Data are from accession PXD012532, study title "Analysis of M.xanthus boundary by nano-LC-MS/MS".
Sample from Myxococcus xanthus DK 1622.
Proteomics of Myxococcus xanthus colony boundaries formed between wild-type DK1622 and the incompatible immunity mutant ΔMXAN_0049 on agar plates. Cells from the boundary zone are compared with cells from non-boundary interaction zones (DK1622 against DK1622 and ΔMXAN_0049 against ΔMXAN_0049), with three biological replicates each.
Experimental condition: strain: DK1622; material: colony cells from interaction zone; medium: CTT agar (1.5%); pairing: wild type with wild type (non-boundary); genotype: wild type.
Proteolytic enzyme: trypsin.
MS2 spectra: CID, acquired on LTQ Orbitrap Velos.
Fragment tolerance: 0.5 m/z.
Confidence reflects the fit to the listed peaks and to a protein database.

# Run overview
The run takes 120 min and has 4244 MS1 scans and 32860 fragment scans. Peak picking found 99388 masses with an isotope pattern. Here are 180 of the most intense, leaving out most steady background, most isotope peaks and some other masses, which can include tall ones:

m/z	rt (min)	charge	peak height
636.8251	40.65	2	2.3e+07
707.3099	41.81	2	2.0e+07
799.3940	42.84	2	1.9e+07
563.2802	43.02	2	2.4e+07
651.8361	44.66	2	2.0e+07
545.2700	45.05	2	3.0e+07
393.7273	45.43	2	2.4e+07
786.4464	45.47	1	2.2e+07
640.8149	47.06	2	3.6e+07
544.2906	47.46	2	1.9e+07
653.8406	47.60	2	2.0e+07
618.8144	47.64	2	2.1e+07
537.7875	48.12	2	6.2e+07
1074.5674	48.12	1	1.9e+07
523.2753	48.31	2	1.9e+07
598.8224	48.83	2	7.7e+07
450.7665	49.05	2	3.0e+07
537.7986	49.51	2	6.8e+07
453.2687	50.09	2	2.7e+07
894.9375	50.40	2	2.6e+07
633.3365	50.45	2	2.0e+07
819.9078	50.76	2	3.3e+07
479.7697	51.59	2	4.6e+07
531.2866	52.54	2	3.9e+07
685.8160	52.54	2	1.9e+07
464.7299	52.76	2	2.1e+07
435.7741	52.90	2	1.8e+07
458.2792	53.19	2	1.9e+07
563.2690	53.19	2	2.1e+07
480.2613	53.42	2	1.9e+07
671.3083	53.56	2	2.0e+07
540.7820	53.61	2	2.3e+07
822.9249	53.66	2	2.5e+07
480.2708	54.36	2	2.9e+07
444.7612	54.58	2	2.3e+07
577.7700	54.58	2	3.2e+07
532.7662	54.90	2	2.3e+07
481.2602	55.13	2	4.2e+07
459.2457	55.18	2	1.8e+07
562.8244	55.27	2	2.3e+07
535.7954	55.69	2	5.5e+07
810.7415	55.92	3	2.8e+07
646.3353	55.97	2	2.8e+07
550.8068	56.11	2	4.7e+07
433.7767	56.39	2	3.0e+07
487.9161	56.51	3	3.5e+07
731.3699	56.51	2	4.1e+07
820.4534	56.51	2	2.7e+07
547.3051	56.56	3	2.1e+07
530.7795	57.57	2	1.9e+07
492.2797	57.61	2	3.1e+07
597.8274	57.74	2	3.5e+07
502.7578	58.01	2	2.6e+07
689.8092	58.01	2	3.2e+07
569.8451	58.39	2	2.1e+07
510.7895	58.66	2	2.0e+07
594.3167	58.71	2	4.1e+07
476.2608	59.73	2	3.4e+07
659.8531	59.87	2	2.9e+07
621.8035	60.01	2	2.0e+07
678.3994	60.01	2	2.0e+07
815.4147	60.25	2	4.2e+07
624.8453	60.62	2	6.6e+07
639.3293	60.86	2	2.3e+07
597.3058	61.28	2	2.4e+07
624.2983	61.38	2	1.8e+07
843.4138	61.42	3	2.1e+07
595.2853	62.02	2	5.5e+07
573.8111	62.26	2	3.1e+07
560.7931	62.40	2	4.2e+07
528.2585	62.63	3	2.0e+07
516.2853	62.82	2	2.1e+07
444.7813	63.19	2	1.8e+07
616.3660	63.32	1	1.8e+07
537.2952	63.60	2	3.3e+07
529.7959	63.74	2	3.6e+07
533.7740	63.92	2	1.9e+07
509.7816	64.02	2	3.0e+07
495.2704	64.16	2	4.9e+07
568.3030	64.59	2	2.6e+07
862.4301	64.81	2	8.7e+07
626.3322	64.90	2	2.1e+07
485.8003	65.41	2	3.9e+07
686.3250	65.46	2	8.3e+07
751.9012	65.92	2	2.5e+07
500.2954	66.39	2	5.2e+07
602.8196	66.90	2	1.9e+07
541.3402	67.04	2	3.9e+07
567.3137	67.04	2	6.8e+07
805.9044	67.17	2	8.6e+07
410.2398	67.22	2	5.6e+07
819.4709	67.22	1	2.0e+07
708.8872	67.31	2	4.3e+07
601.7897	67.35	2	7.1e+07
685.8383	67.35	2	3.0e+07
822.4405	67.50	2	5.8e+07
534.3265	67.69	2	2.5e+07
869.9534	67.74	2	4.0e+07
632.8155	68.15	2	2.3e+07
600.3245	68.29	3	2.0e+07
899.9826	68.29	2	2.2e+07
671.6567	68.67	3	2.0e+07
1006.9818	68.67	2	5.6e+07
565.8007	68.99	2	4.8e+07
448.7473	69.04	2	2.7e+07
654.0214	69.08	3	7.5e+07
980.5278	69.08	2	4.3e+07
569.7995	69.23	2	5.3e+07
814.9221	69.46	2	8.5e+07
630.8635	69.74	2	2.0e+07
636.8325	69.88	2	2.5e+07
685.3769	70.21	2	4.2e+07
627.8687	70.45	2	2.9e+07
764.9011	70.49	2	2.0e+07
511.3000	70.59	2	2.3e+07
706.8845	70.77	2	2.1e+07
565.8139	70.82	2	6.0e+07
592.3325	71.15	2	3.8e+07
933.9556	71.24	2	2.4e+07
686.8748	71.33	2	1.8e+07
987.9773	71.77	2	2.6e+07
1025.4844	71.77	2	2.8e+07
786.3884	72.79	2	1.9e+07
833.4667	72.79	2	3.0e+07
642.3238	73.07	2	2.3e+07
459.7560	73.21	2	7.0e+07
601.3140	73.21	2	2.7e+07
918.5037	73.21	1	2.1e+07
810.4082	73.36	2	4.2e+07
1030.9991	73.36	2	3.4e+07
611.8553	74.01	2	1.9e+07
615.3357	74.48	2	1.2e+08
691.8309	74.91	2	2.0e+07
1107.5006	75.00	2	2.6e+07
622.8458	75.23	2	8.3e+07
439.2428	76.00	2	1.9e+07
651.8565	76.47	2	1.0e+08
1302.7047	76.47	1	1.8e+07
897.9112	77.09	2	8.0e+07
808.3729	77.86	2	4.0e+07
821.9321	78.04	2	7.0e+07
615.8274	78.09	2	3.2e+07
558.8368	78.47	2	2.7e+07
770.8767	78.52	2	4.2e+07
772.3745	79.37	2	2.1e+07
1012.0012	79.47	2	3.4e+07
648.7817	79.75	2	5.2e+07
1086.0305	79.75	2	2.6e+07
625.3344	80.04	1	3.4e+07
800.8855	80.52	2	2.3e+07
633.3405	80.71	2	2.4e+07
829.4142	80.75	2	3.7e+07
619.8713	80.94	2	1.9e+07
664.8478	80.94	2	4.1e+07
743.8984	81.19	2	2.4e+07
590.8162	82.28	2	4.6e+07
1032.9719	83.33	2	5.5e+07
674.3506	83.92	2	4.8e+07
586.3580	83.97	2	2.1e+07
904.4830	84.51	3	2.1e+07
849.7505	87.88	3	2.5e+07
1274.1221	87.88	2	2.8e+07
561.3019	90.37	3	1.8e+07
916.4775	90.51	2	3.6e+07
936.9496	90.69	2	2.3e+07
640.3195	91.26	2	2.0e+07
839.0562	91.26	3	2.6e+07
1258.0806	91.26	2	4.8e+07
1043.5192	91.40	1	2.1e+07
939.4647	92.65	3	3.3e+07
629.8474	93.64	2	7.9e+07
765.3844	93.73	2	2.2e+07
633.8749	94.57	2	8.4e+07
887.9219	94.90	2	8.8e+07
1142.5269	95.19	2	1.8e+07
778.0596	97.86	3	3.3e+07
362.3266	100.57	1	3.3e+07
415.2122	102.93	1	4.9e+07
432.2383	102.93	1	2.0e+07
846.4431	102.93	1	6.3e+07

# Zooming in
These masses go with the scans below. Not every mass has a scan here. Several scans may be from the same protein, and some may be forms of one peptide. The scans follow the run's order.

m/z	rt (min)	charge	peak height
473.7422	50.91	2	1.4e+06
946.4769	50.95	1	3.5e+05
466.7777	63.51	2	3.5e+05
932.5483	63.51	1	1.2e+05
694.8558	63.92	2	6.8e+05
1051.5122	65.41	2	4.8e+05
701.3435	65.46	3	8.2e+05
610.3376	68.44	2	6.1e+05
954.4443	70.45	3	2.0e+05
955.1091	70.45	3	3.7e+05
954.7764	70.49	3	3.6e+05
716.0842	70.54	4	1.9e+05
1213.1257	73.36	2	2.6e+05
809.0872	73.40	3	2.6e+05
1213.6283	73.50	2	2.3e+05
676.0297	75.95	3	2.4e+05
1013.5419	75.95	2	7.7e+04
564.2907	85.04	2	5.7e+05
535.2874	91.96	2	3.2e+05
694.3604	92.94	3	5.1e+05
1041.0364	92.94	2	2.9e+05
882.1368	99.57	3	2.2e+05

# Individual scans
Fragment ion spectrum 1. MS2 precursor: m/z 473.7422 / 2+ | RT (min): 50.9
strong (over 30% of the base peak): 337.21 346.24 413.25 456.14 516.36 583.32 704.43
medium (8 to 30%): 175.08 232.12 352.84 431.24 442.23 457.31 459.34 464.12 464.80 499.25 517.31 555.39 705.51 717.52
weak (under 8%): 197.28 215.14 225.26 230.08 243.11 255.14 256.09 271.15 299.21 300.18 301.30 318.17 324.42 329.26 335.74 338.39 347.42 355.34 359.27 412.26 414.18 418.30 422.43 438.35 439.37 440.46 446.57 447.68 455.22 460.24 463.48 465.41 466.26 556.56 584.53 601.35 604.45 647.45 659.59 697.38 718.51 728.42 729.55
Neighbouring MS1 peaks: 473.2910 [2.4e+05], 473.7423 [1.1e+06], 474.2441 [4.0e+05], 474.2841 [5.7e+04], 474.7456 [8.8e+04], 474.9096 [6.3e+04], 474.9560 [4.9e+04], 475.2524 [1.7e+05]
Peak assignments:
  175.08 y1
  225.26 b2-H2O
  232.12 y2
  243.11 b2
  300.18 b3
  346.24 y3
  352.84 y7++
  413.25 b4-H2O
  414.18 b4-H2O isotope
  431.24 b4
  442.23 y4-NH3
  459.34 y4
  464.80 p-H2O++
  499.25 y5-NH3
  516.36 y5
  517.31 y5 isotope
  583.32 b6-H2O
  601.35 b6
  647.45 y6
  697.38 b7-H2O
  704.43 y7
  705.51 y7 isotope
Proposed peptides:
1. ELGMGINGR - 99%

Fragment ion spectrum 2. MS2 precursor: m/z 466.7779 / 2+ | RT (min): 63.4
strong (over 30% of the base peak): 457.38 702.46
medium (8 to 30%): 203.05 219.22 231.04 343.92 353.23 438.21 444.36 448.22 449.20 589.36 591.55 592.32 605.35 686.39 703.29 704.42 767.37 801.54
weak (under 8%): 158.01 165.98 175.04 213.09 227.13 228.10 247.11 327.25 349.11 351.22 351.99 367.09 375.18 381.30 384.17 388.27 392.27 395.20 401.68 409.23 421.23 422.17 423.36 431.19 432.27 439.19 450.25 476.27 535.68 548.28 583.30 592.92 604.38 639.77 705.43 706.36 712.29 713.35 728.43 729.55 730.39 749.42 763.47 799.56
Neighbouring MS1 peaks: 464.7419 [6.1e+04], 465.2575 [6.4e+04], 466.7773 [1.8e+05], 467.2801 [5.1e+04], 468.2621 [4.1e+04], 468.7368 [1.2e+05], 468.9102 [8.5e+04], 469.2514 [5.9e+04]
Peak assignments:
  203.05 a2
  213.09 b2-H2O
  231.04 b2
  375.18 y3
  457.38 b4
  476.27 y4
  589.36 y5
  702.46 y6
  703.29 y6 isotope
  801.54 y7
Proposed peptides:
1. MVLLTVEK - 95%

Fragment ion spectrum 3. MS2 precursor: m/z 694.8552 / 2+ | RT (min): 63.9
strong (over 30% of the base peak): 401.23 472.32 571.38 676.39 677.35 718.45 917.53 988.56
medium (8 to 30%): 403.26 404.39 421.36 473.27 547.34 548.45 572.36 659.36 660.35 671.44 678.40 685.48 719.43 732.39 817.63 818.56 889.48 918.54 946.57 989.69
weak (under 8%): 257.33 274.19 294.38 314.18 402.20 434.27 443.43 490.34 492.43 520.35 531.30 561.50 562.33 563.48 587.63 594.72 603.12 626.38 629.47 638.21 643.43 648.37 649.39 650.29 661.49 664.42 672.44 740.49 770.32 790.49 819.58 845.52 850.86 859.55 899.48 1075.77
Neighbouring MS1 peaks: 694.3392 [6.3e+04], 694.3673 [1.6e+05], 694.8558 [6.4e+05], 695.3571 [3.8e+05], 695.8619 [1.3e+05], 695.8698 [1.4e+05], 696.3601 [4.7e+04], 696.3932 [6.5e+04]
Peak assignments:
  314.18 b3
  401.23 y3
  402.20 y3 isotope
  472.32 y4
  473.27 y4 isotope
  571.38 y5
  572.36 b5
  643.43 a6
  671.44 b6
  672.44 b6 isotope
  718.45 y6
  719.43 y6 isotope
  790.49 a7
  817.63 y7
  818.56 b7
  819.58 b7 isotope
  899.48 b8-H2O
  917.53 b8
  918.54 b8 isotope
  946.57 y8
  988.56 b9
  989.69 b9 isotope
Proposed peptides:
1. LAEEEVFVAPER - 99%

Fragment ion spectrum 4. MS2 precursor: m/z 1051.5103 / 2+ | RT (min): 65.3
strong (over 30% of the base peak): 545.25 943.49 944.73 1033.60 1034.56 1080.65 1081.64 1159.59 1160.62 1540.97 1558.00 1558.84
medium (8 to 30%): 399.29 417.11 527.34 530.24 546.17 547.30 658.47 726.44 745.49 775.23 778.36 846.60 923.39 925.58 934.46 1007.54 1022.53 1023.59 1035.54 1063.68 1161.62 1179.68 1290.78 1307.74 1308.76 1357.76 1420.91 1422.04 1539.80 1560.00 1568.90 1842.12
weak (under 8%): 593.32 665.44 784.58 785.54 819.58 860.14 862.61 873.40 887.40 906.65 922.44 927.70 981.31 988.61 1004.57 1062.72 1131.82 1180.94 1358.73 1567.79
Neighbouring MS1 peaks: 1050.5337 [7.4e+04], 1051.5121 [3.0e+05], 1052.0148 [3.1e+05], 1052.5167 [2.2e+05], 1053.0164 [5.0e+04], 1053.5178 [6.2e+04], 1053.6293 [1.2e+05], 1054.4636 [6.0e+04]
Peak assignments:
  527.34 y5-H2O
  545.25 y5
  546.17 y5 isotope
  658.47 y6
  665.44 b6-NH3
  745.49 y7
  778.36 b7-NH3
  784.58 y14++
  846.60 y8
  923.39 b8
  925.58 y9-H2O or y17-H2O++
  934.46 y17++
  943.49 y9
  1004.57 b9-H2O
  1022.53 b9
  1023.59 b9 isotope
  1080.65 y10
  1081.64 y10 isotope
  1159.59 b10
  1160.62 b10 isotope
  1179.68 y11
  1307.74 y12
  1308.76 y12 isotope
  1357.76 b12
  1358.73 b12 isotope
  1420.91 y13
  1539.80 b14-H2O
  1558.00 b14
  1558.84 b14 isotope
  1567.79 y14
Proposed peptides:
1. YANGEFIQVHPTSIPGEDK - 99%

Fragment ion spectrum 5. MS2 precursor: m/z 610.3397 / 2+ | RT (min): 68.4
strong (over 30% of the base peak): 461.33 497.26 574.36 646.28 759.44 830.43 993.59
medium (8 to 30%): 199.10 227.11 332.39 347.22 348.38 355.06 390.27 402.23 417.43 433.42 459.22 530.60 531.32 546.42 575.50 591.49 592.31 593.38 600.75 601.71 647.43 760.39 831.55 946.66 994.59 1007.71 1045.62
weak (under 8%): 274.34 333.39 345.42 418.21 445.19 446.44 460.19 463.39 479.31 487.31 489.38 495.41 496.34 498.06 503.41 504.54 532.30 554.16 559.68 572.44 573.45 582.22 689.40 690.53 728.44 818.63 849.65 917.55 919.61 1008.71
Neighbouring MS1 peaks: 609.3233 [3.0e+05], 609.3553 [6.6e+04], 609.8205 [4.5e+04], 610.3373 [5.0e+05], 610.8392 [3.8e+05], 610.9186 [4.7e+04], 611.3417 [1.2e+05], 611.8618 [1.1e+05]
Peak assignments:
  199.10 a2
  227.11 b2
  274.34 y2
  390.27 b3
  402.23 y3
  461.33 b4
  497.26 y8++
  531.32 y4
  532.30 y4 isotope
  546.42 a5
  574.36 b5
  575.50 b5 isotope
  646.28 y5
  647.43 y5 isotope
  689.40 b6
  759.44 y6
  760.39 y6 isotope
  830.43 y7
  831.55 y7 isotope
  946.66 b8
  993.59 y8
  994.59 y8 isotope
  1045.62 b9
Proposed peptides:
1. LLYALDEQVR - 99%

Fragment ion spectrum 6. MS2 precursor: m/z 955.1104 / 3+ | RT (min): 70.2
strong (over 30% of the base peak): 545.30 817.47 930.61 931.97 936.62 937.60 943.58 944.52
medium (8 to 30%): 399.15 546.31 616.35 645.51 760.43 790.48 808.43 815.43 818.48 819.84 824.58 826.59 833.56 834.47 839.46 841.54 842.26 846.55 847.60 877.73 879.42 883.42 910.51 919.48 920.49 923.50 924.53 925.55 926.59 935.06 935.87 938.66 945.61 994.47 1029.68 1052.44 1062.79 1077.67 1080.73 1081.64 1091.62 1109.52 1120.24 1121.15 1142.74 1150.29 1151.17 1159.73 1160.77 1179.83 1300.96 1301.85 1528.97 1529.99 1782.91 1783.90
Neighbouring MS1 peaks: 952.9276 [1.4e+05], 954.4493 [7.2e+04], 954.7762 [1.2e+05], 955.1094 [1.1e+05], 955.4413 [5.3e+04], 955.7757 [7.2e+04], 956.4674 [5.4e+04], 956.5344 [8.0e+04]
Peak assignments:
  545.30 y5
  546.31 y5 isotope
  760.43 b7
  790.48 y22+++
  833.56 b15-H2O++ or y23+++
  846.55 y8
  877.73 y16++
  923.50 b8
  925.55 y9-H2O
  935.06 y17++
  943.58 y9
  944.52 y9 isotope
  994.47 b9
  1052.44 y19++
  1080.73 y10
  1081.64 y10 isotope
  1109.52 b10
  1159.73 b21++
  1179.83 y11
  1782.91 b16
  1783.90 b16 isotope
Proposed peptides:
1. AYMEGAHYAN[+0.9840]GEFIQVHPTSIPGEDK with an M+1 precursor - 90%

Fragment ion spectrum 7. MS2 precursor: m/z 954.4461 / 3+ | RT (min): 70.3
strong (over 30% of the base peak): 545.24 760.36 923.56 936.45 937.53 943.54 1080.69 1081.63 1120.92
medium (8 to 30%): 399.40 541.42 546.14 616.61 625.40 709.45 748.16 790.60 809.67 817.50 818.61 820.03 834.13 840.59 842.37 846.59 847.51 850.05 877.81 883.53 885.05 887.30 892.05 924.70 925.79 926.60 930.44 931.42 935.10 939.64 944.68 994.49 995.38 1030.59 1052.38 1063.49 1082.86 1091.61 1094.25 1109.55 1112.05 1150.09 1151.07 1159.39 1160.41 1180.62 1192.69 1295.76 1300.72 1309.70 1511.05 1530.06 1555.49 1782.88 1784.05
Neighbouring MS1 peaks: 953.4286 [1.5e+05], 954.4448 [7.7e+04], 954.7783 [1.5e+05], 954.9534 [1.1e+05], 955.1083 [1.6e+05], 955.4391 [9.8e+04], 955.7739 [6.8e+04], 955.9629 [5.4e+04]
Compared with scan 4, this peptide measures about 759.31 Da heavier. Recurring here: scan 4's y5, y8, y9 and y10.
Peak assignments:
  545.24 y5
  546.14 y5 isotope
  760.36 b7
  846.59 y8
  877.81 y16++
  923.56 b8
  924.70 b8 isotope
  943.54 y9
  944.68 y9 isotope
  994.49 b9
  995.38 b9 isotope
  1080.69 y10
  1150.09 b21-H2O++
  1159.39 b21++
  1300.72 b24++
Proposed peptides:
1. AYMEGAHYANGEFIQVHPTSIPGEDK - 90%

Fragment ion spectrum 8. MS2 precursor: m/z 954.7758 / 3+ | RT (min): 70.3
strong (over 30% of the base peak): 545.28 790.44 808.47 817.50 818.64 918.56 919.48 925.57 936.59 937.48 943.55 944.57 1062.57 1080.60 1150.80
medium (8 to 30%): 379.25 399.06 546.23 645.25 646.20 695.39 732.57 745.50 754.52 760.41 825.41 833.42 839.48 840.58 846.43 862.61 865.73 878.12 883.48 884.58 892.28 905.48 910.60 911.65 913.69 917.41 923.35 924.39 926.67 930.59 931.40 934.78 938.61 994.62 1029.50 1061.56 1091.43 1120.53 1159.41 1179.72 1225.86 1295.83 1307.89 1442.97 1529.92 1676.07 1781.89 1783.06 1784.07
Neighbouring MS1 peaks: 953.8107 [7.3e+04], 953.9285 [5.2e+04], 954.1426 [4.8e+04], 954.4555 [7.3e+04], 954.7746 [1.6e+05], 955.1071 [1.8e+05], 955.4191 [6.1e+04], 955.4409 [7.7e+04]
Against scan 7, this peptide measures about 0.99 Da heavier. The peaks in common include that scan's b7, b8, b9, y5, y8, y9 and y10.
Peak assignments:
  545.28 y5
  546.23 y5 isotope
  745.50 y7
  760.41 b7
  790.44 y22+++
  833.42 b15-H2O++ or y23+++
  846.43 y8
  892.28 b16++
  923.35 b8
  943.55 y9
  944.57 y9 isotope
  994.62 b9
  1062.57 y10-H2O
  1080.60 y10
  1091.43 b10-H2O
  1120.53 y20++
  1150.80 b21-H2O++
  1179.72 y11
Proposed peptides:
1. AYMEGAHYAN[+0.9840]GEFIQVHPTSIPGEDK - 55%
2. AYMEGAHYANGEFIQ[+0.9840]VHPTSIPGEDK - 10%
Too few site-determining ions to place the modification firmly.

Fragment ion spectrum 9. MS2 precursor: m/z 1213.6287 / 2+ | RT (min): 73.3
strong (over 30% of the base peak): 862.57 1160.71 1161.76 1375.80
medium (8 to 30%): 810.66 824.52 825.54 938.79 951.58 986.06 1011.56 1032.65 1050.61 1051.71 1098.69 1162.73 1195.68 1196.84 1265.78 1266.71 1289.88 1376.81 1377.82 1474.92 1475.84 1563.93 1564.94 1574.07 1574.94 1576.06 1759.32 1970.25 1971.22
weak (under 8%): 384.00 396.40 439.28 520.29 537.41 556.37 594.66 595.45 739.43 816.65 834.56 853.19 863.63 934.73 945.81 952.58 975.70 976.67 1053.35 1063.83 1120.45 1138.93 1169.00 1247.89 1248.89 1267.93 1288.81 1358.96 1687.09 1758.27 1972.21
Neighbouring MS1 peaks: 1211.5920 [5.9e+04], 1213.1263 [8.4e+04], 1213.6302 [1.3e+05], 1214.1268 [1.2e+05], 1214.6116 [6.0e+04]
Peak assignments:
  439.28 b6-NH3
  739.43 b9
  824.52 a10
  834.56 b10-H2O
  862.57 y8
  863.63 y8 isotope
  934.73 b11-NH3
  951.58 b11
  952.58 b11 isotope
  1032.65 b12-H2O
  1050.61 b12
  1051.71 b12 isotope
  1160.71 y11
  1161.76 y11 isotope
  1247.89 b14-H2O
  1265.78 b14
  1266.71 b14 isotope
  1288.81 y12
  1375.80 y13
  1376.81 y13 isotope
  1474.92 y14
  1475.84 y14 isotope
  1563.93 b17
  1564.94 b17 isotope
  1574.07 y15
  1574.94 y15 isotope
  1687.09 y16
  1970.25 y19
  1971.22 y19 isotope
Proposed peptides:
1. GQGGGVPDAIVVSQPSNPSGVYLAR with an M+1 precursor - 98%

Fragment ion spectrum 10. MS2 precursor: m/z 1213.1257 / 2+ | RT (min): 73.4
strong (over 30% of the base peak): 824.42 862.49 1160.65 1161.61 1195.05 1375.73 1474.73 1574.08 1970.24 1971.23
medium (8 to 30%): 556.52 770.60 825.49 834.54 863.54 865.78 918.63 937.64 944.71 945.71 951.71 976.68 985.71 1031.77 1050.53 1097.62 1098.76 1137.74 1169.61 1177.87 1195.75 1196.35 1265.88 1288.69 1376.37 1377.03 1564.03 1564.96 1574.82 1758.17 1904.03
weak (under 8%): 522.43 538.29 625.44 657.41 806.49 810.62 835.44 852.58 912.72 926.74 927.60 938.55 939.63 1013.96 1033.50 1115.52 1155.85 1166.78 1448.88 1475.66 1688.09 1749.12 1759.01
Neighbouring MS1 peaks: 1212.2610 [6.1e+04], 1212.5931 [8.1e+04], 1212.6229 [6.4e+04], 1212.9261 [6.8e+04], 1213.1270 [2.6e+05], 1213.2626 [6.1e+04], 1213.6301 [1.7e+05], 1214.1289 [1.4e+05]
Peak assignments:
  522.43 y4
  824.42 a10
  834.54 b10-H2O
  852.58 b10
  862.49 y8
  863.54 y8 isotope
  951.71 b11
  976.68 y9
  985.71 y19++
  1033.50 b12-NH3
  1050.53 b12
  1137.74 b13
  1160.65 y11
  1161.61 y11 isotope
  1265.88 b14
  1288.69 y12
  1375.73 y13
  1474.73 y14
  1475.66 y14 isotope
  1564.03 b17
  1564.96 b17 isotope
  1574.08 y15
  1758.17 y17
  1759.01 y17 isotope
  1904.03 b21
  1970.24 y19
  1971.23 y19 isotope
Proposed peptides:
1. GQGGGVPDAIVVSQPSNPSGVYLAR - 90%

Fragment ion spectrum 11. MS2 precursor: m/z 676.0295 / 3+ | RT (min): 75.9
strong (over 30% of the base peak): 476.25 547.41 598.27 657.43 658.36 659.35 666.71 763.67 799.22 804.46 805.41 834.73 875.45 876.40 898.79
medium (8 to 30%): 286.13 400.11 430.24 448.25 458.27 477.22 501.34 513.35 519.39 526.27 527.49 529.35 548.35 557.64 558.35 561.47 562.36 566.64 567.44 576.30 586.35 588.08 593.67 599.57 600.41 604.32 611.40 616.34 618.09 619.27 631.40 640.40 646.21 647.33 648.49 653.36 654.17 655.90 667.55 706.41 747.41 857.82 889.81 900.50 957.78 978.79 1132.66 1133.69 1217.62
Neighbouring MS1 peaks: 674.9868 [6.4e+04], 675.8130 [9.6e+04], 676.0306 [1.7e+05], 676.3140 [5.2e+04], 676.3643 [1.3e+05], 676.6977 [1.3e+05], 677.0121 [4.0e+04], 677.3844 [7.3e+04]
Peak assignments:
  286.13 y2-NH3
  430.24 b4
  501.34 b5
  598.27 y10++ or b6-H2O
  616.34 y5 or b6
  763.67 y13++
  799.22 y14++
  834.73 y15++
  898.79 y16++
Proposed peptides:
1. VMQAADTDIRPLVALEQR - 90%

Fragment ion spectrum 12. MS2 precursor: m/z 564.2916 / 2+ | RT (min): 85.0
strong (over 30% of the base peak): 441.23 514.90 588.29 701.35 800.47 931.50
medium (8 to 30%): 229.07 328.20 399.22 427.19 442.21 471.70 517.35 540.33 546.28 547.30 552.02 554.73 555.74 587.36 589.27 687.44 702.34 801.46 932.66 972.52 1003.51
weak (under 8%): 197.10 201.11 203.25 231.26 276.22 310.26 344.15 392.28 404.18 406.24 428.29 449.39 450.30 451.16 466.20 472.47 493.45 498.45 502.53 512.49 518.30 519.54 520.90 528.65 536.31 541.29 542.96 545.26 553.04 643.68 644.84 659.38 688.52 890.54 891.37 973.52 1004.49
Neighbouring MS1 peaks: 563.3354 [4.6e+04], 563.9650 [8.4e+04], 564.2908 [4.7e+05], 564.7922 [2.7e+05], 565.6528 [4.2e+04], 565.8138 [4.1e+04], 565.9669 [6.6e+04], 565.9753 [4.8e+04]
Peak assignments:
  197.10 b2
  310.26 b3-H2O
  328.20 b3
  344.15 y3
  399.22 a4
  427.19 b4
  428.29 b4 isotope
  441.23 y4
  442.21 y4 isotope
  514.90 y9++
  540.33 b5
  541.29 b5 isotope
  588.29 y5
  589.27 y5 isotope
  659.38 a6
  687.44 b6
  688.52 b6 isotope
  701.35 y6
  702.34 y6 isotope
  800.47 y7
  801.46 y7 isotope
  931.50 y8
  932.66 y8 isotope
  972.52 b9
  973.52 b9 isotope
Proposed peptides:
1. VPMVIFPGMH - 99%

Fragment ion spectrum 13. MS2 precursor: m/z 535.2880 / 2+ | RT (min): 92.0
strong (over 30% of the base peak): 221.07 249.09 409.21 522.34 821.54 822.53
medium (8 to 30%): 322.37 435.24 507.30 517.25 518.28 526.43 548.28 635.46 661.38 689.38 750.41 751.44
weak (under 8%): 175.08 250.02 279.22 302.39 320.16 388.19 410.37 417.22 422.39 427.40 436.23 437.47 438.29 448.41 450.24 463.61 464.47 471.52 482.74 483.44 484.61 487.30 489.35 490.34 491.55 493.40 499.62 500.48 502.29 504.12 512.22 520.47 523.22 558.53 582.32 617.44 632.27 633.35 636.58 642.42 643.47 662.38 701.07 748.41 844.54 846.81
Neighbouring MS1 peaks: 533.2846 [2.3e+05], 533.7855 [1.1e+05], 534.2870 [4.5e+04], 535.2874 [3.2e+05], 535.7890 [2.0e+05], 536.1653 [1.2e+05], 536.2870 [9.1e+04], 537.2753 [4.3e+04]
Peak assignments:
  175.08 y1
  221.07 a2
  249.09 b2
  320.16 b3
  322.37 y2
  409.21 y3
  410.37 y3 isotope
  417.22 b4-H2O
  435.24 b4
  522.34 y4
  523.22 y4 isotope
  526.43 p-H2O++
  548.28 b5
  617.44 y5-H2O
  633.35 a6
  635.46 y5
  636.58 y5 isotope
  661.38 b6
  662.38 b6 isotope
  748.41 b7
  750.41 y6
  751.44 y6 isotope
  821.54 y7
  822.53 y7 isotope
Proposed peptides:
1. TFADLLSFR - 99%

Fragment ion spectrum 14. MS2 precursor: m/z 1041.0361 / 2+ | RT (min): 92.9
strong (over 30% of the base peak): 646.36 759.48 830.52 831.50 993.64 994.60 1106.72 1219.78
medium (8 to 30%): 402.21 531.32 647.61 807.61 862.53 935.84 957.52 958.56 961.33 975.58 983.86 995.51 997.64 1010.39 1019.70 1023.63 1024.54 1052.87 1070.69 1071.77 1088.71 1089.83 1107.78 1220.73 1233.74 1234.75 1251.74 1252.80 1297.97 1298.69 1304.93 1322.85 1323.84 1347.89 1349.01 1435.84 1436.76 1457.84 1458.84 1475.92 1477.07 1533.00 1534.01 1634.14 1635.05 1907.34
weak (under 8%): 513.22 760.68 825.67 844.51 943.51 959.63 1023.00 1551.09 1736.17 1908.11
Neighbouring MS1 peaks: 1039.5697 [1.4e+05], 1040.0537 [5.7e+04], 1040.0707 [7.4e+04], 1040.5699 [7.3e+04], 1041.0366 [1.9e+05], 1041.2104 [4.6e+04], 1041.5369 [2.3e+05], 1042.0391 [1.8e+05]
Compared with scan 5, this peptide measures about 861.39 Da heavier. Shared peaks include scan 5's y3, y5, y6, y7 and y8. Shifted by that mass: scan 5's b2 to 1088.71 (b11 here), b3 to 1251.74 (b12 here), b4 to 1322.85 (b13 here), b5 to 1435.84 (b14 here).
Peak assignments:
  402.21 y3
  531.32 b6-H2O or y4
  646.36 y5
  759.48 y6
  830.52 y7
  831.50 y7 isotope
  844.51 b9-H2O
  862.53 b9
  957.52 b10-H2O
  975.58 b10
  993.64 y8
  994.60 y8 isotope
  1070.69 b11-H2O
  1071.77 b11-H2O isotope
  1088.71 b11
  1089.83 b11 isotope
  1106.72 y9
  1107.78 y9 isotope
  1219.78 y10
  1220.73 y10 isotope
  1233.74 b12-H2O
  1251.74 b12
  1252.80 b12 isotope
  1322.85 b13
  1323.84 b13 isotope
  1347.89 y11
  1349.01 y11 isotope
  1435.84 b14
  1436.76 b14 isotope
  1457.84 y12-H2O
  1475.92 y12
  1477.07 y12 isotope
  1533.00 y13
  1534.01 y13 isotope
Proposed peptides:
1. FAGATTGQQLLYALDEQVR - 99%

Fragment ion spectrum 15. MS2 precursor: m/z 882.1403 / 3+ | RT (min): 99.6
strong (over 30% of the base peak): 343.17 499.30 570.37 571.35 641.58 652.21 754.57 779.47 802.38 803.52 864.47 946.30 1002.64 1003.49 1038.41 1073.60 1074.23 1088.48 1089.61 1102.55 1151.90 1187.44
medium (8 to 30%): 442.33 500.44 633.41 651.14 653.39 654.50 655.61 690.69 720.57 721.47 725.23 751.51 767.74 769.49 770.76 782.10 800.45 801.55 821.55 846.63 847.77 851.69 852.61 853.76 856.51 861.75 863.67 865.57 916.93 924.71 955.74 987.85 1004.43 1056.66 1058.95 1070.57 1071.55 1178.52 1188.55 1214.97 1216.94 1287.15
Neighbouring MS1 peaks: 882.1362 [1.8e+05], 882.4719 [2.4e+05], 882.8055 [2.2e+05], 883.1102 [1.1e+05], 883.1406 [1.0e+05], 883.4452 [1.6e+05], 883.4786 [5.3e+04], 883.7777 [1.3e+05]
Peak assignments:
  343.17 y3
  442.33 y4
  499.30 y5
  500.44 y5 isotope
  570.37 y6
  571.35 y6 isotope
  633.41 y13++
  641.58 y7
  690.69 b13++
  721.47 y15-H2O++
  754.57 y8
  924.71 y10
  946.30 b18++
  1002.64 b19++
  1038.41 b20++
  1070.57 b10-H2O
  1071.55 b10-NH3
  1073.60 b21++
  1088.48 b10
  1089.61 b10 isotope
  1102.55 b22++
  1151.90 b23++
  1187.44 b24++
Proposed peptides:
1. LDYGENEGPLPPPLVEGLIAAGVAPR - 90%

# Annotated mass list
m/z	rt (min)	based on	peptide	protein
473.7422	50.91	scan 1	ELGMGINGR	sdhA
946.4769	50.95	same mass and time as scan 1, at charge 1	ELGMGINGR	sdhA
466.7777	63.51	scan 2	MVLLTVEK	S-adenosyl-L-methionine: L-methionine S-methyltransferase (Q1DD90)
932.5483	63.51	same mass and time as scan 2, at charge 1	MVLLTVEK	S-adenosyl-L-methionine: L-methionine S-methyltransferase (Q1DD90)
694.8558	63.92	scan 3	LAEEEVFVAPER	S-adenosyl-L-methionine: L-methionine S-methyltransferase (Q1DD90)
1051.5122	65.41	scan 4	YANGEFIQVHPTSIPGEDK	sdhA
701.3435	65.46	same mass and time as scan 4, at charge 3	YANGEFIQVHPTSIPGEDK	sdhA
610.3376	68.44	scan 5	LLYALDEQVR	sdhA
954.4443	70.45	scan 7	AYMEGAHYANGEFIQVHPTSIPGEDK	sdhA
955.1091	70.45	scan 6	AYMEGAHYAN[+0.9840]GEFIQVHPTSIPGEDK with an M+1 precursor	sdhA
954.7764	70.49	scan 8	AYMEGAHYAN[+0.9840]GEFIQVHPTSIPGEDK (uncertain)	sdhA, if the peptide is right
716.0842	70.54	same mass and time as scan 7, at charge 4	AYMEGAHYANGEFIQVHPTSIPGEDK	sdhA
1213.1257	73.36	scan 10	GQGGGVPDAIVVSQPSNPSGVYLAR	S-adenosyl-L-methionine: L-methionine S-methyltransferase (Q1DD90)
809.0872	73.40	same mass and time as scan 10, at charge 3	GQGGGVPDAIVVSQPSNPSGVYLAR	S-adenosyl-L-methionine: L-methionine S-methyltransferase (Q1DD90)
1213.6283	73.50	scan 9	GQGGGVPDAIVVSQPSNPSGVYLAR with an M+1 precursor	S-adenosyl-L-methionine: L-methionine S-methyltransferase (Q1DD90)
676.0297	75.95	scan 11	VMQAADTDIRPLVALEQR	S-adenosyl-L-methionine: L-methionine S-methyltransferase (Q1DD90)
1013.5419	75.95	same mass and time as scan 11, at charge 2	VMQAADTDIRPLVALEQR	S-adenosyl-L-methionine: L-methionine S-methyltransferase (Q1DD90)
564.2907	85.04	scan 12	VPMVIFPGMH	sdhA
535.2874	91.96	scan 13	TFADLLSFR	S-adenosyl-L-methionine: L-methionine S-methyltransferase (Q1DD90)
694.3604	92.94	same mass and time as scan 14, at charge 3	FAGATTGQQLLYALDEQVR	sdhA
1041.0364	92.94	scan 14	FAGATTGQQLLYALDEQVR	sdhA
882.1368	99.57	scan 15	LDYGENEGPLPPPLVEGLIAAGVAPR	S-adenosyl-L-methionine: L-methionine S-methyltransferase (Q1DD90)

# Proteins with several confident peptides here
- Scans 1, 4, 5, 6, 7, 12 and 14: 6 peptides of succinate dehydrogenase (sdhA, Q1D6J1). These scans cover residues 128-146, 222-247, 312-320 and 357-366 of its 626 residues. Scan 8 may belong here too.
- Scans 2, 3, 9, 10, 11, 13 and 15: 6 peptides of S-adenosyl-L-methionine: L-methionine S-methyltransferase (MXAN_1123, Q1DD90). These scans cover residues 271-288, 409-420, 480-487, 595-603, 652-677 and 767-791 of its 1031 residues.